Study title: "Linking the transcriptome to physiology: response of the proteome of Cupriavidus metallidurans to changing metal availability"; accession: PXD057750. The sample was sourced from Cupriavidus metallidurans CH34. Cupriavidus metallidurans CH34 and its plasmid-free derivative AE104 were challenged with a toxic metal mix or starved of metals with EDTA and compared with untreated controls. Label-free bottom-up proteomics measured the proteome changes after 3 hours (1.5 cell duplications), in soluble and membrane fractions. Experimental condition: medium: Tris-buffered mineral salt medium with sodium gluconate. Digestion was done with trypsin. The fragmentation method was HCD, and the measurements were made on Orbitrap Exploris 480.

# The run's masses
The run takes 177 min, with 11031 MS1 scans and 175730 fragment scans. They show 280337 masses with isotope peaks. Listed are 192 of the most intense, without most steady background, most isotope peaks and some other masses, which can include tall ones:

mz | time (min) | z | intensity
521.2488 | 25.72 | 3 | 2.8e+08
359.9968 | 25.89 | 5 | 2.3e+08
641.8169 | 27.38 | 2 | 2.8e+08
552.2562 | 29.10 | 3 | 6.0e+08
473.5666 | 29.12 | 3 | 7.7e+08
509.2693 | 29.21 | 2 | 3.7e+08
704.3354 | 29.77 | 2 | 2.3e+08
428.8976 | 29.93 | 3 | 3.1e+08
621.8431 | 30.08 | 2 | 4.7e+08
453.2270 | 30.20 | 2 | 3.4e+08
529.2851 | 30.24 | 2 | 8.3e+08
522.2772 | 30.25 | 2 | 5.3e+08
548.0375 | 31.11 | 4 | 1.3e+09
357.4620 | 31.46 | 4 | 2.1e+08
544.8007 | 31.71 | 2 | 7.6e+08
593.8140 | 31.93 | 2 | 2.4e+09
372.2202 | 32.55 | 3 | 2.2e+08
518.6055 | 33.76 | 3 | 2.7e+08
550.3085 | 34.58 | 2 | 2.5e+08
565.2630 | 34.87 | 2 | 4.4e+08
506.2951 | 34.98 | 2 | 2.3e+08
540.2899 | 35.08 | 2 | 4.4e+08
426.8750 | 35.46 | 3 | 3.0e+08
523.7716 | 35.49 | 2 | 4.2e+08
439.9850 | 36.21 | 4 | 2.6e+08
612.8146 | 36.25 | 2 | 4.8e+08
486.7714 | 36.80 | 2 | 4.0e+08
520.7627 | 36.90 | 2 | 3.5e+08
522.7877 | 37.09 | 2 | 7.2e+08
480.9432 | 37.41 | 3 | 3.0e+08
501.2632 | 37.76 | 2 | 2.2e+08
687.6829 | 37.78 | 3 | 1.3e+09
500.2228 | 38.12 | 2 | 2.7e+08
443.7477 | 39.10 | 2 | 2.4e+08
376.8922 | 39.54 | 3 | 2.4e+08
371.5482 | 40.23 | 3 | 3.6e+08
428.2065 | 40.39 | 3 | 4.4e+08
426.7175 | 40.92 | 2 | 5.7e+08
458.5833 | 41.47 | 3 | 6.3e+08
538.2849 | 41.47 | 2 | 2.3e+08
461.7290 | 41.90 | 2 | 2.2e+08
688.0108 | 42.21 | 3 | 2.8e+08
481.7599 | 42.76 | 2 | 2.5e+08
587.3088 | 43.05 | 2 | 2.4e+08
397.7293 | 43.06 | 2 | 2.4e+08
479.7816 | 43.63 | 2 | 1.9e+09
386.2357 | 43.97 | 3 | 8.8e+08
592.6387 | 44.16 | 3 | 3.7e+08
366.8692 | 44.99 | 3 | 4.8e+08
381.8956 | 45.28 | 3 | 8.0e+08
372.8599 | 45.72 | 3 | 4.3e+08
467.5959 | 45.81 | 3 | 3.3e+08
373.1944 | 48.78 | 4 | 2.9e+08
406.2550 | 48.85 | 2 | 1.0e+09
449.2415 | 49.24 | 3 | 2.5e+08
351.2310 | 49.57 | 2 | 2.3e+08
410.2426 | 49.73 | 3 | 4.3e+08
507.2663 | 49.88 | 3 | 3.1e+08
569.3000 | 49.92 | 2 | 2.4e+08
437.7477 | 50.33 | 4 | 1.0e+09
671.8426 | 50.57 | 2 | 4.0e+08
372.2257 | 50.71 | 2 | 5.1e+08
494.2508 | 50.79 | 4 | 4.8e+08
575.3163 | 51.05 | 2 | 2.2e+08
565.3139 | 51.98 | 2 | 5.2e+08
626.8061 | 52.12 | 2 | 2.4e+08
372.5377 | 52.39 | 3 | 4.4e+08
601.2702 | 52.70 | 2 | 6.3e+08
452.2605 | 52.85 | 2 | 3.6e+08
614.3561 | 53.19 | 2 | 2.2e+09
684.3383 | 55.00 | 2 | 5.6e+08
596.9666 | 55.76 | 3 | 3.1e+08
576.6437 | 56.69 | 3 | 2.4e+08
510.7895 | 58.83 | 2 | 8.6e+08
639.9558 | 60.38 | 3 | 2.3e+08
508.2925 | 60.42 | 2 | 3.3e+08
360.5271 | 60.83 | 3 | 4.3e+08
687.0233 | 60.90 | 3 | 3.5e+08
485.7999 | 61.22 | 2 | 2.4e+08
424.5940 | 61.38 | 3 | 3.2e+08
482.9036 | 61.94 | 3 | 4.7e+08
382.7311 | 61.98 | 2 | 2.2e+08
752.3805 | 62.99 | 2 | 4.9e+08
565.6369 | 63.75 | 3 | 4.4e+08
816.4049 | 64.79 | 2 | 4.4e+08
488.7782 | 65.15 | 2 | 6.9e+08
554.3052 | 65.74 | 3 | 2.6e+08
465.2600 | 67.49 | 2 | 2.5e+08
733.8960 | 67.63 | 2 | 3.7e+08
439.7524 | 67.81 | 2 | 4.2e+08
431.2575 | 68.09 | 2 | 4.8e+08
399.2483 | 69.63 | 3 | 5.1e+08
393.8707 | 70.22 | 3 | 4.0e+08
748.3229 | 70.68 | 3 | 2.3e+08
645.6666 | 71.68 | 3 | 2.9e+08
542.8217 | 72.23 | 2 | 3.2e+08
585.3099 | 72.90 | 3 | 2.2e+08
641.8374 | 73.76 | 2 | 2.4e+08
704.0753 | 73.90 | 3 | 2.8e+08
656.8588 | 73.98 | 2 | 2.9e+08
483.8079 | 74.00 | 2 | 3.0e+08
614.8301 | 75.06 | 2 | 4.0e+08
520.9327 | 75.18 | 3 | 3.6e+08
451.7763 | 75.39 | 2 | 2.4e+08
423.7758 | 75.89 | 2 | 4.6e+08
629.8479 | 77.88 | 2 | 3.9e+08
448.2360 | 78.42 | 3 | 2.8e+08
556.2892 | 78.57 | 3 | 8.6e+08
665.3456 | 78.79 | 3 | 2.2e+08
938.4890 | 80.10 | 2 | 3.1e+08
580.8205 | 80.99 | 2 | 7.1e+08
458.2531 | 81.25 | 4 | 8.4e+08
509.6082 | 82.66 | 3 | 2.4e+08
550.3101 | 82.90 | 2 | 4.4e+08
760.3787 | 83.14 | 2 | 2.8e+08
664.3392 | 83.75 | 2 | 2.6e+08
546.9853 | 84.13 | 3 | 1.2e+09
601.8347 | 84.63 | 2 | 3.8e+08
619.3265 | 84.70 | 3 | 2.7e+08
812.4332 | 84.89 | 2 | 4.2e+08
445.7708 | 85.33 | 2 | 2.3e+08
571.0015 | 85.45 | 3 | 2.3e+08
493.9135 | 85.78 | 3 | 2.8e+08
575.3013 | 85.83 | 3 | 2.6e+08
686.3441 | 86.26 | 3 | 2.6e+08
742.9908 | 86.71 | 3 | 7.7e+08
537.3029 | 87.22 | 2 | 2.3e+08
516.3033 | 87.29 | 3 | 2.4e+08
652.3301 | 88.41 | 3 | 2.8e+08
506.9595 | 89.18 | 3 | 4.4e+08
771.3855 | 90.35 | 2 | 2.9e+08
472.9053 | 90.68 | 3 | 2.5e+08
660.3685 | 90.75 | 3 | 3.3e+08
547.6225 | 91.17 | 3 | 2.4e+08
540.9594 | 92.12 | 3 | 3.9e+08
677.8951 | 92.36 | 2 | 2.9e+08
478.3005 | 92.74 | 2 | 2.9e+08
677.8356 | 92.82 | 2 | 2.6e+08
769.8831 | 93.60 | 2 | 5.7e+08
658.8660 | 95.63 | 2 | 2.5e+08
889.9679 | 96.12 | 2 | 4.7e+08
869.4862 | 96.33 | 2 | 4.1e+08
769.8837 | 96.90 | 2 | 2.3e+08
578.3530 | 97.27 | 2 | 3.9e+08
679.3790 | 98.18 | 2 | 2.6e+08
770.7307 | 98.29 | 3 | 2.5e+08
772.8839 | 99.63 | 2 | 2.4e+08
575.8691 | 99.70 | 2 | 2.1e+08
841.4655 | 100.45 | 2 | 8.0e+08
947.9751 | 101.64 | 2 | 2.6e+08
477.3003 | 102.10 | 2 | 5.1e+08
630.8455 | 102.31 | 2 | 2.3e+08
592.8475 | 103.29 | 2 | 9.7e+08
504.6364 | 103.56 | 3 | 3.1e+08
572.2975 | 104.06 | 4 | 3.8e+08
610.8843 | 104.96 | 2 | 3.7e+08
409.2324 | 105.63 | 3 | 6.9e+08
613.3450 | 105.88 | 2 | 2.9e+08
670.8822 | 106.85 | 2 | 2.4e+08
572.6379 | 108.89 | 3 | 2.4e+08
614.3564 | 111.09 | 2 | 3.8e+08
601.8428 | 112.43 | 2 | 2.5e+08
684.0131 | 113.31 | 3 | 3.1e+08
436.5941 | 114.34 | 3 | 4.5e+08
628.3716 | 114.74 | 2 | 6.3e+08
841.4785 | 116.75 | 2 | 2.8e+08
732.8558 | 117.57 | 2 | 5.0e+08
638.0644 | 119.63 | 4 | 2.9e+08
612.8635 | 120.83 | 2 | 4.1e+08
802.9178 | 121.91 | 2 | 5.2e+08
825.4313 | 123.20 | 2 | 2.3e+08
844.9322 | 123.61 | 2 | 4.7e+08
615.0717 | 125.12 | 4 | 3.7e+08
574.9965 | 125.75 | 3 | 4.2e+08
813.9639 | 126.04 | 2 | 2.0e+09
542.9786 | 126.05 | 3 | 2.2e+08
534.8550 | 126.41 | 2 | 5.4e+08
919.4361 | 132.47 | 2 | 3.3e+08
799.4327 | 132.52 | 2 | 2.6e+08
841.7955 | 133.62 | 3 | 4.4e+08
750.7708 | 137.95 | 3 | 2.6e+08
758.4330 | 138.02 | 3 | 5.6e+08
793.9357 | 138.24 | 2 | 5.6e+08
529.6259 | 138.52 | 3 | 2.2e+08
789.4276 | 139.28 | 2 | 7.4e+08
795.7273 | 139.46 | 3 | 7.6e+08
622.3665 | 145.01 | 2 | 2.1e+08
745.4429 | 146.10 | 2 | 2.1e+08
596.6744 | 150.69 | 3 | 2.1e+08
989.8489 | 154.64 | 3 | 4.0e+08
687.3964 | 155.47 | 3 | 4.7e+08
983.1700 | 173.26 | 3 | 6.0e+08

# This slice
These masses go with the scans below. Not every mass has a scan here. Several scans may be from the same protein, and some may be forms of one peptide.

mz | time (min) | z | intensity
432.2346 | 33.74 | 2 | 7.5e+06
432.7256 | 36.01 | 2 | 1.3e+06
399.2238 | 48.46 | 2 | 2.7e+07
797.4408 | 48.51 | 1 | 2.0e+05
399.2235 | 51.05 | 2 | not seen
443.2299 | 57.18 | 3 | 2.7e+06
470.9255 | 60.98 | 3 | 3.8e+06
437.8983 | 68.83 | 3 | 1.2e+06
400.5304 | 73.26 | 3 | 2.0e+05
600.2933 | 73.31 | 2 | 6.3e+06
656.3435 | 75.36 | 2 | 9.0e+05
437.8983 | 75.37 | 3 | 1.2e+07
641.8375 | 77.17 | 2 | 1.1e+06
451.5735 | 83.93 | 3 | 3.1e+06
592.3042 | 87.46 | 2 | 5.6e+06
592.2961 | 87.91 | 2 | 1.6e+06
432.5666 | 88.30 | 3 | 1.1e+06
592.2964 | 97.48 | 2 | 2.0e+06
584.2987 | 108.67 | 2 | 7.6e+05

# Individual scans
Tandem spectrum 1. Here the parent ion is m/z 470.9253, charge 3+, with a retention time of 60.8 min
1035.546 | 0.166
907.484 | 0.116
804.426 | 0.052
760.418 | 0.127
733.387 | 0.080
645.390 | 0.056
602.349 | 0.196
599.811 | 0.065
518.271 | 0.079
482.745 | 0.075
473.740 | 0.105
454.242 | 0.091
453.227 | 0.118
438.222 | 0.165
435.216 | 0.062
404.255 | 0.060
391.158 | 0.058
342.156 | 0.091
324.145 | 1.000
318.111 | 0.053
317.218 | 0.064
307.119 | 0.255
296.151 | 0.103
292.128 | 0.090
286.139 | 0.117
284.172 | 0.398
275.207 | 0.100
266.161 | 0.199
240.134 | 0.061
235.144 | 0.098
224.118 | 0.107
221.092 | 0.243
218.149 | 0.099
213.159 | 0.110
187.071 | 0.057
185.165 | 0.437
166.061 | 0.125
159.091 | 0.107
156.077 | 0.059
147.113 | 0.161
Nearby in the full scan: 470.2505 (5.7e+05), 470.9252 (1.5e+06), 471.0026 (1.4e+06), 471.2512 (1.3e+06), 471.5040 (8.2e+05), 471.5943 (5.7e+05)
Rank 1: IVYGAFDQIEKK
Confidence: confident
Peak labels: 185.17 -> a2 | 1035.55 -> y9 | 147.11 -> y1 | 760.42 -> y6 | 907.48 -> y7 | 213.16 -> b2 | 275.21 -> y2 | 454.24 -> y7^2 | 292.13 -> int. YGA | 518.27 -> y9^2 | 599.81 -> y10^2 | 404.26 -> y3 | 391.16 -> int. FDQ | 645.39 -> y5

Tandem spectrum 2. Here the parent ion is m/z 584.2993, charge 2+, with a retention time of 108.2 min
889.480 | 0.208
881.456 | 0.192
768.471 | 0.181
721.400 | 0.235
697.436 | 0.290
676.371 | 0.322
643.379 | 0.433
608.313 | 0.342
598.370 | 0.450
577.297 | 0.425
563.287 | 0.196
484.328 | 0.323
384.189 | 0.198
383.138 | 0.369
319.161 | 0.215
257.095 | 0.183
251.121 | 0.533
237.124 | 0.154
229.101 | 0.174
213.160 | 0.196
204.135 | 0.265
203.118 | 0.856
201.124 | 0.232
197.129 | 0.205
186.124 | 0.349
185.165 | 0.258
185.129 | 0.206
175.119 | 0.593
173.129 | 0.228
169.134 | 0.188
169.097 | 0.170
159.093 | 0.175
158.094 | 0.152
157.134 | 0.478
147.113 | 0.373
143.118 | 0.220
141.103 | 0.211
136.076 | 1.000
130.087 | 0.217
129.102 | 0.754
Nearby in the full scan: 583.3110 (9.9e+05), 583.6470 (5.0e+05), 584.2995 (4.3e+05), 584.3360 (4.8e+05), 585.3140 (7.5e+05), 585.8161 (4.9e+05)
Rank 1: FMNVLMLDGK
Confidence: confident
Peak labels: 129.10 -> y1-H2O | 251.12 -> a2 | 147.11 -> y1 | 186.12 -> y2-H2O | 676.37 -> y6 | 204.14 -> y2 | 130.09 -> y1-NH3 | 319.16 -> y3 | 889.48 -> y8 | 563.29 -> y5

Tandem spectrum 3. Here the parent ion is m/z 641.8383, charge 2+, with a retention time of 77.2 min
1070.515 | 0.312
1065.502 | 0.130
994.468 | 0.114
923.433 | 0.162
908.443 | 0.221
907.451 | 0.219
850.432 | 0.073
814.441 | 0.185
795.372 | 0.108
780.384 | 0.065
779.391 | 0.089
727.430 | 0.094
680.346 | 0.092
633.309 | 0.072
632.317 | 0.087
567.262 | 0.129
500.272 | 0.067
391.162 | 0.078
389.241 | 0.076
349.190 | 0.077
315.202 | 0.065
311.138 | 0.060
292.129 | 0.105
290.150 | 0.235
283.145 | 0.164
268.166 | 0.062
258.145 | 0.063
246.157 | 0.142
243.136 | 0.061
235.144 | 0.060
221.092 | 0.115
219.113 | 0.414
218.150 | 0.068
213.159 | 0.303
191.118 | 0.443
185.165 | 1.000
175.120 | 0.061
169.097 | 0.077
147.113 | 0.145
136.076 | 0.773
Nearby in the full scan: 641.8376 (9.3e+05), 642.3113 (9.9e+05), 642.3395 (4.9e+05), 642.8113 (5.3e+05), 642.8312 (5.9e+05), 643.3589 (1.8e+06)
Compared with scan 1, this peptide measures about 128.09 Da lighter. The peaks in common include scan 1's b2 and y1. Moved by the same mass: scan 1's y6 to 632.32 (y5 here), y7 to 779.39 (y6 here), y9 to 907.45 (y8 here).
Rank 1: IVYGAFDQIEK
Confidence: confident
Peak labels: 185.17 -> a2 | 136.08 -> imm(Y) | 1070.52 -> y9 | 213.16 -> b2 | 907.45 -> y8 | 147.11 -> y1 | 221.09 -> int. YG | 292.13 -> int. YGA | 779.39 -> y6 | 632.32 -> y5 | 391.16 -> int. FDQ | 389.24 -> y3 | 850.43 -> y7 | 500.27 -> y4-NH3 | 258.15 -> y2-H2O
Another precursor seems to contribute: AFAAGADISMMAK (2+), giving 218.15 -> y2 | 219.11 -> b2 | 290.15 -> b3 | 349.19 -> y3 | 567.26 -> y5 | 680.35 -> y6 | 795.37 -> y7 | 923.43 -> y9 | 994.47 -> y10 | 1065.50 -> y11

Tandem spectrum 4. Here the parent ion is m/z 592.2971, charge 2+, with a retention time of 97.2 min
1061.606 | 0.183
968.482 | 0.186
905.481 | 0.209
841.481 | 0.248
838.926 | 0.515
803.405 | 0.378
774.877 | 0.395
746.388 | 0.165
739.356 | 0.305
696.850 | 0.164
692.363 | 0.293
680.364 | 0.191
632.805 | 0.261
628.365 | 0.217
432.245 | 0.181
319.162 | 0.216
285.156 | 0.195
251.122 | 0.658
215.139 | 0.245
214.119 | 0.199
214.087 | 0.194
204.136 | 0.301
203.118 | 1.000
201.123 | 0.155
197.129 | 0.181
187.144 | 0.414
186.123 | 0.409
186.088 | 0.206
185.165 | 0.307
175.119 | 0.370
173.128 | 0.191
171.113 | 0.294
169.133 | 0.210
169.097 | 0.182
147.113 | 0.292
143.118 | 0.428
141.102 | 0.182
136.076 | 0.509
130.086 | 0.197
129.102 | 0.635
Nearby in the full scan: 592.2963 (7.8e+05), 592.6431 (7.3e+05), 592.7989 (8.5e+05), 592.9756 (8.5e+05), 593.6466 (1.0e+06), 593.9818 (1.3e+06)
Compared with scan 2, this peptide measures about 16.00 Da heavier. Recurring here: that scan's y1, y2 and y3. Shifted by that mass: scan 2's y6 to 692.36, y8 to 905.48.
Rank 1: FMNVLM(ox)LDGK
Confidence: confident
Peak labels: 251.12 -> a2 | 129.10 -> y1-H2O | 186.12 -> y2-H2O | 204.14 -> y2 | 692.36 -> y6 | 147.11 -> y1 | 841.48 -> y8-CH4SO | 628.37 -> y6-CH4SO | 319.16 -> y3 | 905.48 -> y8 | 130.09 -> y1-NH3 | 432.25 -> y4

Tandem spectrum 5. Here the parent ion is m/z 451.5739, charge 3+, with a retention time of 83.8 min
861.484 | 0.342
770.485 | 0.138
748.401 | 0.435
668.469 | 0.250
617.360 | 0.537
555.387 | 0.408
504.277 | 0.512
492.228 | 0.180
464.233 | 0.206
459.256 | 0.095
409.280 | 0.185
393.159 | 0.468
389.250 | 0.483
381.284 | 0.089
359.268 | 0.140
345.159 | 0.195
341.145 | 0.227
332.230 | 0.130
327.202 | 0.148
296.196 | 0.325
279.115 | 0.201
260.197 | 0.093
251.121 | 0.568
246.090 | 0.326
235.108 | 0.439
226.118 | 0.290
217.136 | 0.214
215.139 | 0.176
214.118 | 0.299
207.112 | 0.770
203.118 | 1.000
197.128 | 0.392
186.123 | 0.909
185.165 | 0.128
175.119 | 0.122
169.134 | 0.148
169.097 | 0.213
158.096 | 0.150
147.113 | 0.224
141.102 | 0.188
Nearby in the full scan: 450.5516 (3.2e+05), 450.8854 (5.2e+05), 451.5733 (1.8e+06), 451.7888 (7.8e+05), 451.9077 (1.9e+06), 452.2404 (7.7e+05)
Relative to scan 2, the neutral mass is about 185.12 Da heavier. Shared peaks include that scan's y1. Moved by the same mass: scan 2's y2 to 389.25 (y3 here), y3 to 504.28 (y4 here), y5 to 748.40 (y6 here), y6 to 861.48 (y7 here).
Rank 1: FMNVLMLDGK(cam)K
Confidence: leaning
Peak labels: 251.12 -> a2 | 617.36 -> y5 | 504.28 -> y4 | 389.25 -> y3 | 393.16 -> b3 | 748.40 -> y6 | 861.48 -> y7 | 147.11 -> y1 | 464.23 -> a4 | 279.12 -> b2 | 345.16 -> int. MNV | 492.23 -> b4 | 327.20 -> int. NVL | 332.23 -> y2

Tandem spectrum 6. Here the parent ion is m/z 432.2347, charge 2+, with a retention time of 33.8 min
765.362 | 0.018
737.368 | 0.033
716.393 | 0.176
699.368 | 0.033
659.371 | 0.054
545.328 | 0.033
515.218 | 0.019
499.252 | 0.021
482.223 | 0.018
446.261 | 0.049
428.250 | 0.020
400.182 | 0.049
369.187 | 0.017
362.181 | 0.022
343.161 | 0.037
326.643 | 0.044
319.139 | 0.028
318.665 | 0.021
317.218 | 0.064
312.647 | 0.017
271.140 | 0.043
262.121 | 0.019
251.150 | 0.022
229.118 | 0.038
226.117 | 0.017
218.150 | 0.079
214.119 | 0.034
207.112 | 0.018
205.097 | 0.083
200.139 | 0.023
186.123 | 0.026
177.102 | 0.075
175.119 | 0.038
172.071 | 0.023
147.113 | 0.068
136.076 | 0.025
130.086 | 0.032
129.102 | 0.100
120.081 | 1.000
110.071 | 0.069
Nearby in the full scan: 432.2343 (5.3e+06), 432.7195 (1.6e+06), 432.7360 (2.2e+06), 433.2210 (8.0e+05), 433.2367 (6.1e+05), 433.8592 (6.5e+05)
Rank 1: FGNVEVAK
Confidence: confident
Peak labels: 120.08 -> imm(F) | 716.39 -> y7 | 129.10 -> y1-H2O | 205.10 -> b2 | 218.15 -> y2 | 177.10 -> a2 | 147.11 -> y1 | 317.22 -> y3 | 659.37 -> y6 | 400.18 -> int. GNVE | 446.26 -> y4 | 271.14 -> int. GNV | 229.12 -> int. VE | 343.16 -> int. NVE | 214.12 -> int. NV | 545.33 -> y5 | 699.37 -> y7-NH3 | 130.09 -> y1-NH3 | 319.14 -> b3 | 186.12 -> int. NV-CO | 172.07 -> int. GN | 200.14 -> y2-H2O | 428.25 -> y4-H2O

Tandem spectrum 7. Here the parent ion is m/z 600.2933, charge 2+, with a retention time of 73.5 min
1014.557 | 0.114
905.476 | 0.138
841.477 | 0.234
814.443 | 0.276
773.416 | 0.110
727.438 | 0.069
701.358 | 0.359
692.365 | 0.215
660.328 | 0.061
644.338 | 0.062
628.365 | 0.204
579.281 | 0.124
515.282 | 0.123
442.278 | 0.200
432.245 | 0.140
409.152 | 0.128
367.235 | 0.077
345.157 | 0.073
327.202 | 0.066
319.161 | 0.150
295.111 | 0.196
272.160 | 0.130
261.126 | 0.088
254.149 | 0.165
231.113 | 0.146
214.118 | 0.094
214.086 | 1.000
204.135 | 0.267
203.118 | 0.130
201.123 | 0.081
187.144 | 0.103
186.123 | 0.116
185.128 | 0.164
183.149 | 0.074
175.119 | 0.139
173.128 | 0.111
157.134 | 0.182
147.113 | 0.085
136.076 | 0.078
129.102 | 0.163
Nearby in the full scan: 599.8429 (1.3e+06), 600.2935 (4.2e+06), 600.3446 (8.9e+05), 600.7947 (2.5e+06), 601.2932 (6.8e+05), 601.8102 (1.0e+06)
Relative to scan 4, this peptide measures about 15.99 Da heavier. Shared peaks include that scan's y1, y2, y3, y4, y6 and y8.
Rank 1: FM(ox)NVLM(ox)LDGK
Confidence: confident
Peak labels: 204.14 -> y2 | 841.48 -> y8-CH4SO | 692.37 -> y6 | 628.37 -> y6-CH4SO | 295.11 -> b2 | 129.10 -> y1-H2O | 319.16 -> y3 | 231.11 -> b2-CH4SO | 432.25 -> y4 | 905.48 -> y8 | 409.15 -> b3 | 579.28 -> y5 | 515.28 -> y5-CH4SO | 186.12 -> y2-H2O | 773.42 -> y7-H2O | 147.11 -> y1 | 345.16 -> b3-CH4SO | 727.44 -> y7-CH4SO | 327.20 -> int. NVL
Another precursor seems to contribute: ALSIIGSDAPVR (2+), giving 175.12 -> y1 | 185.13 -> b2 | 272.16 -> b3 | 442.28 -> y4 | 644.34 -> y6 | 701.36 -> y7 | 814.44 -> y8 | 1014.56 -> y10

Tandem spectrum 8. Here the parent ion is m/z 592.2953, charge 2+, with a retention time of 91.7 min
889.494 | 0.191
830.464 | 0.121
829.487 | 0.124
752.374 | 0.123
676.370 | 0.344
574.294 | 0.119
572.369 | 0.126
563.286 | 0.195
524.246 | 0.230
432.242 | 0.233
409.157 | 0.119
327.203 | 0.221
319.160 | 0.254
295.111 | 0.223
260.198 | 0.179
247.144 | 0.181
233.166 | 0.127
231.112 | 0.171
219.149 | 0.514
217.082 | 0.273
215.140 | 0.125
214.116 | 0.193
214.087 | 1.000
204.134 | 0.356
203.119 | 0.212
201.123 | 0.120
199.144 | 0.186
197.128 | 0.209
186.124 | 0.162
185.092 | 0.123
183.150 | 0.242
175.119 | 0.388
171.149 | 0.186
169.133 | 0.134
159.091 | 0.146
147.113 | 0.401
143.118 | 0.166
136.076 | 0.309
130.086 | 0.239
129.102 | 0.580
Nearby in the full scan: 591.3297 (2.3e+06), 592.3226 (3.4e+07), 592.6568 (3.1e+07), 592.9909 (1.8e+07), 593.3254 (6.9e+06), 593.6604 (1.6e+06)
The same precursor as scan 4, but 5 min earlier. A modification may sit on another residue here, which would move the fragments between the two sites. Shared peaks include that scan's y1, y2, y3 and y4.
Rank 1: FM(ox)NVLMLDGK
Confidence: confident
Peak labels: 129.10 -> y1-H2O | 147.11 -> y1 | 204.13 -> y2 | 676.37 -> y6 | 319.16 -> y3 | 130.09 -> y1-NH3 | 432.24 -> y4 | 295.11 -> b2 | 327.20 -> int. NVL | 563.29 -> y5 | 231.11 -> b2-CH4SO | 186.12 -> y2-H2O | 409.16 -> b3

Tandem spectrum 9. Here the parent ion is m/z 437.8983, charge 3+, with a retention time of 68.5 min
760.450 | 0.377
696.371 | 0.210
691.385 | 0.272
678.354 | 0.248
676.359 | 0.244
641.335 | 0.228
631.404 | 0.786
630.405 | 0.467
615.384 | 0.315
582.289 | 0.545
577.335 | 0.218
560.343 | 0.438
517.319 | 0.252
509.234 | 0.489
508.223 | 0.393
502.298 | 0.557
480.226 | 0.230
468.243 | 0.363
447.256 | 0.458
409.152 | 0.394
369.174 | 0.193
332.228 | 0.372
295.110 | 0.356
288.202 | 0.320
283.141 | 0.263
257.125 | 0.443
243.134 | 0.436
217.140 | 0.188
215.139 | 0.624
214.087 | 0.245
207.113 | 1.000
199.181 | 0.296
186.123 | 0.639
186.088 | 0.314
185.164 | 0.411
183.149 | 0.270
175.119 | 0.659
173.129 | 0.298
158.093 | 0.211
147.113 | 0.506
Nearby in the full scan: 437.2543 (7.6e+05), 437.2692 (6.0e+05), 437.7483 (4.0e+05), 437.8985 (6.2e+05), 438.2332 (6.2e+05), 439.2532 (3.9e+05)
Against scan 7, this peptide measures about 112.10 Da heavier. Recurring here: scan 7's b2, b3 and y1. Moved by the same mass: that scan's y5 to 691.39 (y6 here).
Rank 1: FM(ox)NVLMLDGKK
Confidence: confident
Peak labels: 147.11 -> y1 | 447.26 -> y4 | 560.34 -> y5 | 409.15 -> b3 | 508.22 -> b4 | 332.23 -> y3 | 295.11 -> b2 | 691.39 -> y6 | 480.23 -> a4

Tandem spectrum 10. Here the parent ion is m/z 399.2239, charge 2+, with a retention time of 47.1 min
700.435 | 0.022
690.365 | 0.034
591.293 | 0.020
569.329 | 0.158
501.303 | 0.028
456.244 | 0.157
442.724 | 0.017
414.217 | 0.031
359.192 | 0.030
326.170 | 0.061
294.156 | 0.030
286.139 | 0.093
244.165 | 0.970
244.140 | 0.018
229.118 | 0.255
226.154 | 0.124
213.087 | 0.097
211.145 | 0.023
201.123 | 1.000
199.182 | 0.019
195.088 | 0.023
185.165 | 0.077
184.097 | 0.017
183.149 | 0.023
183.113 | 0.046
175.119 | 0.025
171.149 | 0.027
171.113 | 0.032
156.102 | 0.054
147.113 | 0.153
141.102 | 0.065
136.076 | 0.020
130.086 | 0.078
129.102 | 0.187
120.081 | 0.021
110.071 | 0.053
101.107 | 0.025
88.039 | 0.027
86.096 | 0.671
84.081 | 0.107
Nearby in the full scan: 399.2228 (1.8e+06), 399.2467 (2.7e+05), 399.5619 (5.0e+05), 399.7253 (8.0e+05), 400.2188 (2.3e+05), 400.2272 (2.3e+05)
Rank 1: DILPDPK
Confidence: confident
Peak labels: 201.12 -> a2 | 244.17 -> y2 | 86.10 -> imm(L/I) | 229.12 -> b2 | 129.10 -> y1-H2O | 569.33 -> y5 | 456.24 -> y4 | 147.11 -> y1 | 226.15 -> y2-H2O | 84.08 -> imm(K-NH3) | 213.09 -> int. PD | 130.09 -> y1-NH3 | 326.17 -> int. LPD | 359.19 -> y3 | 88.04 -> a1 | 101.11 -> imm(K) | 211.15 -> int. LP | 183.15 -> int. LP-CO

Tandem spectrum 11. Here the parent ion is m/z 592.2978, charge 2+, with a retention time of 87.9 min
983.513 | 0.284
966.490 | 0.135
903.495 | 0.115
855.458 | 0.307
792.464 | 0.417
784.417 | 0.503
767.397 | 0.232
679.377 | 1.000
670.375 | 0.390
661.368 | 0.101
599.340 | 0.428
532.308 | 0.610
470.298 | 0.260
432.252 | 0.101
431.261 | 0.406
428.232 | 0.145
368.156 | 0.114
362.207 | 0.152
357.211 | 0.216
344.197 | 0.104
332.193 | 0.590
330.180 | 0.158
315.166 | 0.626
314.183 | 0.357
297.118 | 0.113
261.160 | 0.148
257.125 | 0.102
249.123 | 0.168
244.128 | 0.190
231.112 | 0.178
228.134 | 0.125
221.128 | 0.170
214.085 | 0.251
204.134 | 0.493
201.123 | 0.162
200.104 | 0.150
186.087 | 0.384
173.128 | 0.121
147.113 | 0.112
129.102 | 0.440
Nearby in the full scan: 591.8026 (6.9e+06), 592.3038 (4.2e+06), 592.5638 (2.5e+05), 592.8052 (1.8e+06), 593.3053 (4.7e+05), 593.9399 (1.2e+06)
The same precursor as scan 4, but 9 min earlier. Recurring here: scan 4's y1, y2 and y4.
Rank 1: FMNVLM(ox)LDGK
Confidence: leaning
Also possible: FM(ox)NVLMLDGK - doubtful
The peaks do not settle the modification site.
Peak labels, assuming the first: 204.13 -> y2 | 129.10 -> y1-H2O | 147.11 -> y1 | 432.25 -> y4
Another precursor seems to contribute: KDLLEANAQIFTVQGK (3+), giving 244.13 -> b2 | 332.19 -> y3 | 357.21 -> b3 | 431.26 -> y4 | 470.30 -> b4 | 532.31 -> y5 | 599.34 -> b5 | 670.38 -> b6 | 679.38 -> y6 | 784.42 -> b7 | 792.46 -> y7 | 855.46 -> b8 | 983.51 -> b9

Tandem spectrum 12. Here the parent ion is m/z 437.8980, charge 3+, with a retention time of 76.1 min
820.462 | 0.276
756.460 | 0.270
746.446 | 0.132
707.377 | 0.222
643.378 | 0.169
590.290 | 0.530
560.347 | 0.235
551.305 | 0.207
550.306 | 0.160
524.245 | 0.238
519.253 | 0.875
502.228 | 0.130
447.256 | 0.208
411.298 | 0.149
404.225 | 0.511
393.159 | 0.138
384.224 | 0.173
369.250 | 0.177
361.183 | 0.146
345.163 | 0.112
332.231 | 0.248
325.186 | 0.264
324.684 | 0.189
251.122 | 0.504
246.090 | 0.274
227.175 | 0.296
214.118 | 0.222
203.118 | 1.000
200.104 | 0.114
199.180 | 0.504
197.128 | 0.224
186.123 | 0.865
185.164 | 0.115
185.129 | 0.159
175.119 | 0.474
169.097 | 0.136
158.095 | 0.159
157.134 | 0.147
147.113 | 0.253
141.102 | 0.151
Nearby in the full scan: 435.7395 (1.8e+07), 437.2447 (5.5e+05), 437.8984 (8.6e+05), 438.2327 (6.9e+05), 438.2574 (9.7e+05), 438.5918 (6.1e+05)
The same precursor as scan 9, but 8 min later. A modification may sit on another residue here, which would move the fragments between the two sites. Shared peaks include that scan's y1, y3, y4 and y5.
Rank 1: FMNVLM(ox)LDGKK
Confidence: confident
Peak labels: 251.12 -> a2 | 820.46 -> y7 | 756.46 -> y7-CH4SO | 147.11 -> y1 | 332.23 -> y3 | 560.35 -> y5 | 707.38 -> y6 | 447.26 -> y4 | 643.38 -> y6-CH4SO | 393.16 -> b3

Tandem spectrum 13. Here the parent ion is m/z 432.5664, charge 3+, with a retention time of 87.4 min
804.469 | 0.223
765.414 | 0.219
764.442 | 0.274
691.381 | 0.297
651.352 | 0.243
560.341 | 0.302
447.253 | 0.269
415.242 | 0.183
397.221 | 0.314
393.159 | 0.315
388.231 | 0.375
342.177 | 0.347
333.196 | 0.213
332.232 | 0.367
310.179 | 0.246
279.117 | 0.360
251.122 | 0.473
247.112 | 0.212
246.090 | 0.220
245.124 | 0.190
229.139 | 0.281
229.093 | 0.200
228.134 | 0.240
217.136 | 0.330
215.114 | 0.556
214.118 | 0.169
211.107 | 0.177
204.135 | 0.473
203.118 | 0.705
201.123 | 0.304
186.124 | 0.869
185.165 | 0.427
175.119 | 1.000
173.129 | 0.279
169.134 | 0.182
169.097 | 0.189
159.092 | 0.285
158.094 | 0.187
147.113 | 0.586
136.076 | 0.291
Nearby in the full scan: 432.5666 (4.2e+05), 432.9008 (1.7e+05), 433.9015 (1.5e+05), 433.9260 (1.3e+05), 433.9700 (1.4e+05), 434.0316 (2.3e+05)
Relative to scan 12, the neutral mass is about 15.99 Da lighter. Shared peaks include that scan's b3, y1, y3, y4 and y5. Moved by the same mass: scan 12's y6 to 691.38, y7 to 804.47.
Rank 1: FMNVLMLDGKK
Confidence: confident
Peak labels: 147.11 -> y1 | 251.12 -> a2 | 332.23 -> y3 | 279.12 -> b2 | 393.16 -> b3 | 560.34 -> y5 | 691.38 -> y6 | 447.25 -> y4 | 804.47 -> y7

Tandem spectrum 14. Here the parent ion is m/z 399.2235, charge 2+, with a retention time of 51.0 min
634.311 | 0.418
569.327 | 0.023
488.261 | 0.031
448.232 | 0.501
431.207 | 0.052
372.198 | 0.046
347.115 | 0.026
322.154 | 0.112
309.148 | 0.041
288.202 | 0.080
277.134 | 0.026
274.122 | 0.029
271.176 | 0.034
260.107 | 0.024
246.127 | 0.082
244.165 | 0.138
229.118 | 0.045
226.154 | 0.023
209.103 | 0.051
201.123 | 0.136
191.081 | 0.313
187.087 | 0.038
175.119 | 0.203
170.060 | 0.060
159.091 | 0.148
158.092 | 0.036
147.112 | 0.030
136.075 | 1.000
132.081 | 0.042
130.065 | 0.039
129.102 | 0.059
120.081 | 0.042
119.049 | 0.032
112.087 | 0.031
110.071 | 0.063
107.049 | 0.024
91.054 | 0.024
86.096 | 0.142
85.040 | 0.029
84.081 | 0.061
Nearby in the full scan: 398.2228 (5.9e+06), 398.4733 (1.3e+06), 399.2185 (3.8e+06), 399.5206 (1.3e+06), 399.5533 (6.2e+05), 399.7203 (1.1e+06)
The same precursor as scan 10, but 4 min later. The peaks in common include scan 10's b2, y1, y2 and y5.
Rank 1: DILPDPK
Confidence: fairly confident
Peak labels: 86.10 -> imm(L/I) | 244.17 -> y2 | 201.12 -> a2 | 84.08 -> imm(K-NH3) | 129.10 -> y1-H2O | 229.12 -> b2 | 147.11 -> y1 | 226.15 -> y2-H2O | 569.33 -> y5

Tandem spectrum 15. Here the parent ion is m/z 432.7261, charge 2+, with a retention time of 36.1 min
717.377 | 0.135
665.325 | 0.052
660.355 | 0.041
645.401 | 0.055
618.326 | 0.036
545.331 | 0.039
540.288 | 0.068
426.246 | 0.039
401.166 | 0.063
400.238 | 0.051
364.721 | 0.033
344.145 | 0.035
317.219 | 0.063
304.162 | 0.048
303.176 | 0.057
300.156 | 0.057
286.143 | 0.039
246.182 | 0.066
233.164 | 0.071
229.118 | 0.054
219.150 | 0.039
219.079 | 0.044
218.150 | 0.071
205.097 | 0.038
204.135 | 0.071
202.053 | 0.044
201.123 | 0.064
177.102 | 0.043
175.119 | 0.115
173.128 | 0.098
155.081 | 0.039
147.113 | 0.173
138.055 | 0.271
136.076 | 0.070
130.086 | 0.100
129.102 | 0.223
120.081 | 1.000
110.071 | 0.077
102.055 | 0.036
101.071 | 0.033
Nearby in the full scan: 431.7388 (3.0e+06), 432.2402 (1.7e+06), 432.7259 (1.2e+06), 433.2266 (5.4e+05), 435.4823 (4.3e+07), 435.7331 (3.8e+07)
Compared with scan 6, this peptide measures about 0.98 Da heavier. Recurring here: scan 6's b2, y1, y2, y3 and y5. Moved by the same mass: scan 6's y6 to 660.36, y7 to 717.38.
Rank 1: FGN(deam)VEVAK
Confidence: confident
Peak labels: 120.08 -> imm(F) | 129.10 -> y1-H2O | 147.11 -> y1 | 717.38 -> y7 | 130.09 -> y1-NH3 | 218.15 -> y2 | 201.12 -> y2-NH3 | 317.22 -> y3 | 401.17 -> int. GN(deam)VE | 300.16 -> int. EVA | 229.12 -> int. VE | 177.10 -> a2 | 660.36 -> y6 | 545.33 -> y5 | 205.10 -> b2 | 102.06 -> imm(E) | 344.15 -> int. N(deam)VE

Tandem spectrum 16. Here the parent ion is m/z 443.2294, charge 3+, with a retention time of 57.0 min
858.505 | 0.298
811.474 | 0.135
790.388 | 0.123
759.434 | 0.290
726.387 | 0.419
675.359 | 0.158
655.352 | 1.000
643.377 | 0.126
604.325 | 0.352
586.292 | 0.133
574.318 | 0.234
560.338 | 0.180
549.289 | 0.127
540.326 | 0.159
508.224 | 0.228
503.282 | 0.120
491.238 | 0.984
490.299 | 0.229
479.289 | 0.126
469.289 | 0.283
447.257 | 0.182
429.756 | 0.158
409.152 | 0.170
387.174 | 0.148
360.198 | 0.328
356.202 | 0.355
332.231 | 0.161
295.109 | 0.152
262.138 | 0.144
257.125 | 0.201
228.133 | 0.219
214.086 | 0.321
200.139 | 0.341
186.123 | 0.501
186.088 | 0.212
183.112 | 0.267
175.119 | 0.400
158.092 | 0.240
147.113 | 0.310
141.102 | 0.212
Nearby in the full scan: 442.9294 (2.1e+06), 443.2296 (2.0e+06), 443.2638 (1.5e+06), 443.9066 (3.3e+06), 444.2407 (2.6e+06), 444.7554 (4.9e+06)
Against scan 9, this peptide measures about 15.99 Da heavier. Shared peaks include that scan's b2, b3, b4, y1, y3, y4 and y5.
Rank 1: FM(ox)NVLM(ox)LDGKK
Confidence: fairly confident
Peak labels: 147.11 -> y1 | 508.22 -> b4 | 447.26 -> y4 | 560.34 -> y5 | 409.15 -> b3 | 332.23 -> y3 | 295.11 -> b2 | 643.38 -> y6-CH4SO
Another precursor seems to contribute: RQALADALMNAR (3+), giving 175.12 -> y1 | 356.20 -> b3 | 360.20 -> y3 | 469.29 -> b4 | 491.24 -> y4 | 540.33 -> b5 | 604.33 -> y5 | 655.35 -> b6 | 675.36 -> y6 | 726.39 -> b7 | 790.39 -> y7

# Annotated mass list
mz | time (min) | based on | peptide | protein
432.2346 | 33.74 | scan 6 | FGNVEVAK | rpsG
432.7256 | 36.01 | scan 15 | FGN(deam)VEVAK | rpsG
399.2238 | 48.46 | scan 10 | DILPDPK | rpsG
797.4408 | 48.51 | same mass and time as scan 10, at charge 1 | DILPDPK | rpsG
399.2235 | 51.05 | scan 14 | DILPDPK | rpsG
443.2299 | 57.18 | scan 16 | FM(ox)NVLM(ox)LDGKK | rpsG
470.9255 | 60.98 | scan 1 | IVYGAFDQIEKK | rpsG
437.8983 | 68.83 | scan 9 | FM(ox)NVLMLDGKK | rpsG
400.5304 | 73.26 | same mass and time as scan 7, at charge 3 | FM(ox)NVLM(ox)LDGK | rpsG
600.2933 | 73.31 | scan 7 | FM(ox)NVLM(ox)LDGK | rpsG
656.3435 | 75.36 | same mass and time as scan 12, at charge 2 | FMNVLM(ox)LDGKK | rpsG
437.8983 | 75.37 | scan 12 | FMNVLM(ox)LDGKK | rpsG
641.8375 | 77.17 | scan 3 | IVYGAFDQIEK | rpsG
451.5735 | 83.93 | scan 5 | FMNVLMLDGK(cam)K (uncertain) | rpsG, if the peptide is right
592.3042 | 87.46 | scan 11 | FMNVLM(ox)LDGK (site uncertain) | rpsG
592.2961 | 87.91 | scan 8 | FM(ox)NVLMLDGK | rpsG
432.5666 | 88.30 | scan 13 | FMNVLMLDGKK | rpsG
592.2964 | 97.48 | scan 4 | FMNVLM(ox)LDGK | rpsG
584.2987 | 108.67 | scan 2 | FMNVLMLDGK | rpsG

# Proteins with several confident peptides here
- Scans 1, 2, 3, 4, 6, 7, 8, 9, 10, 11, 12, 13, 14, 15 and 16: 6 peptides of Small ribosomal subunit protein uS7 (rpsG, Q1LI28). These scans cover residues 11-36 and 42-53 of its 156 residues. Scan 5 may belong here too.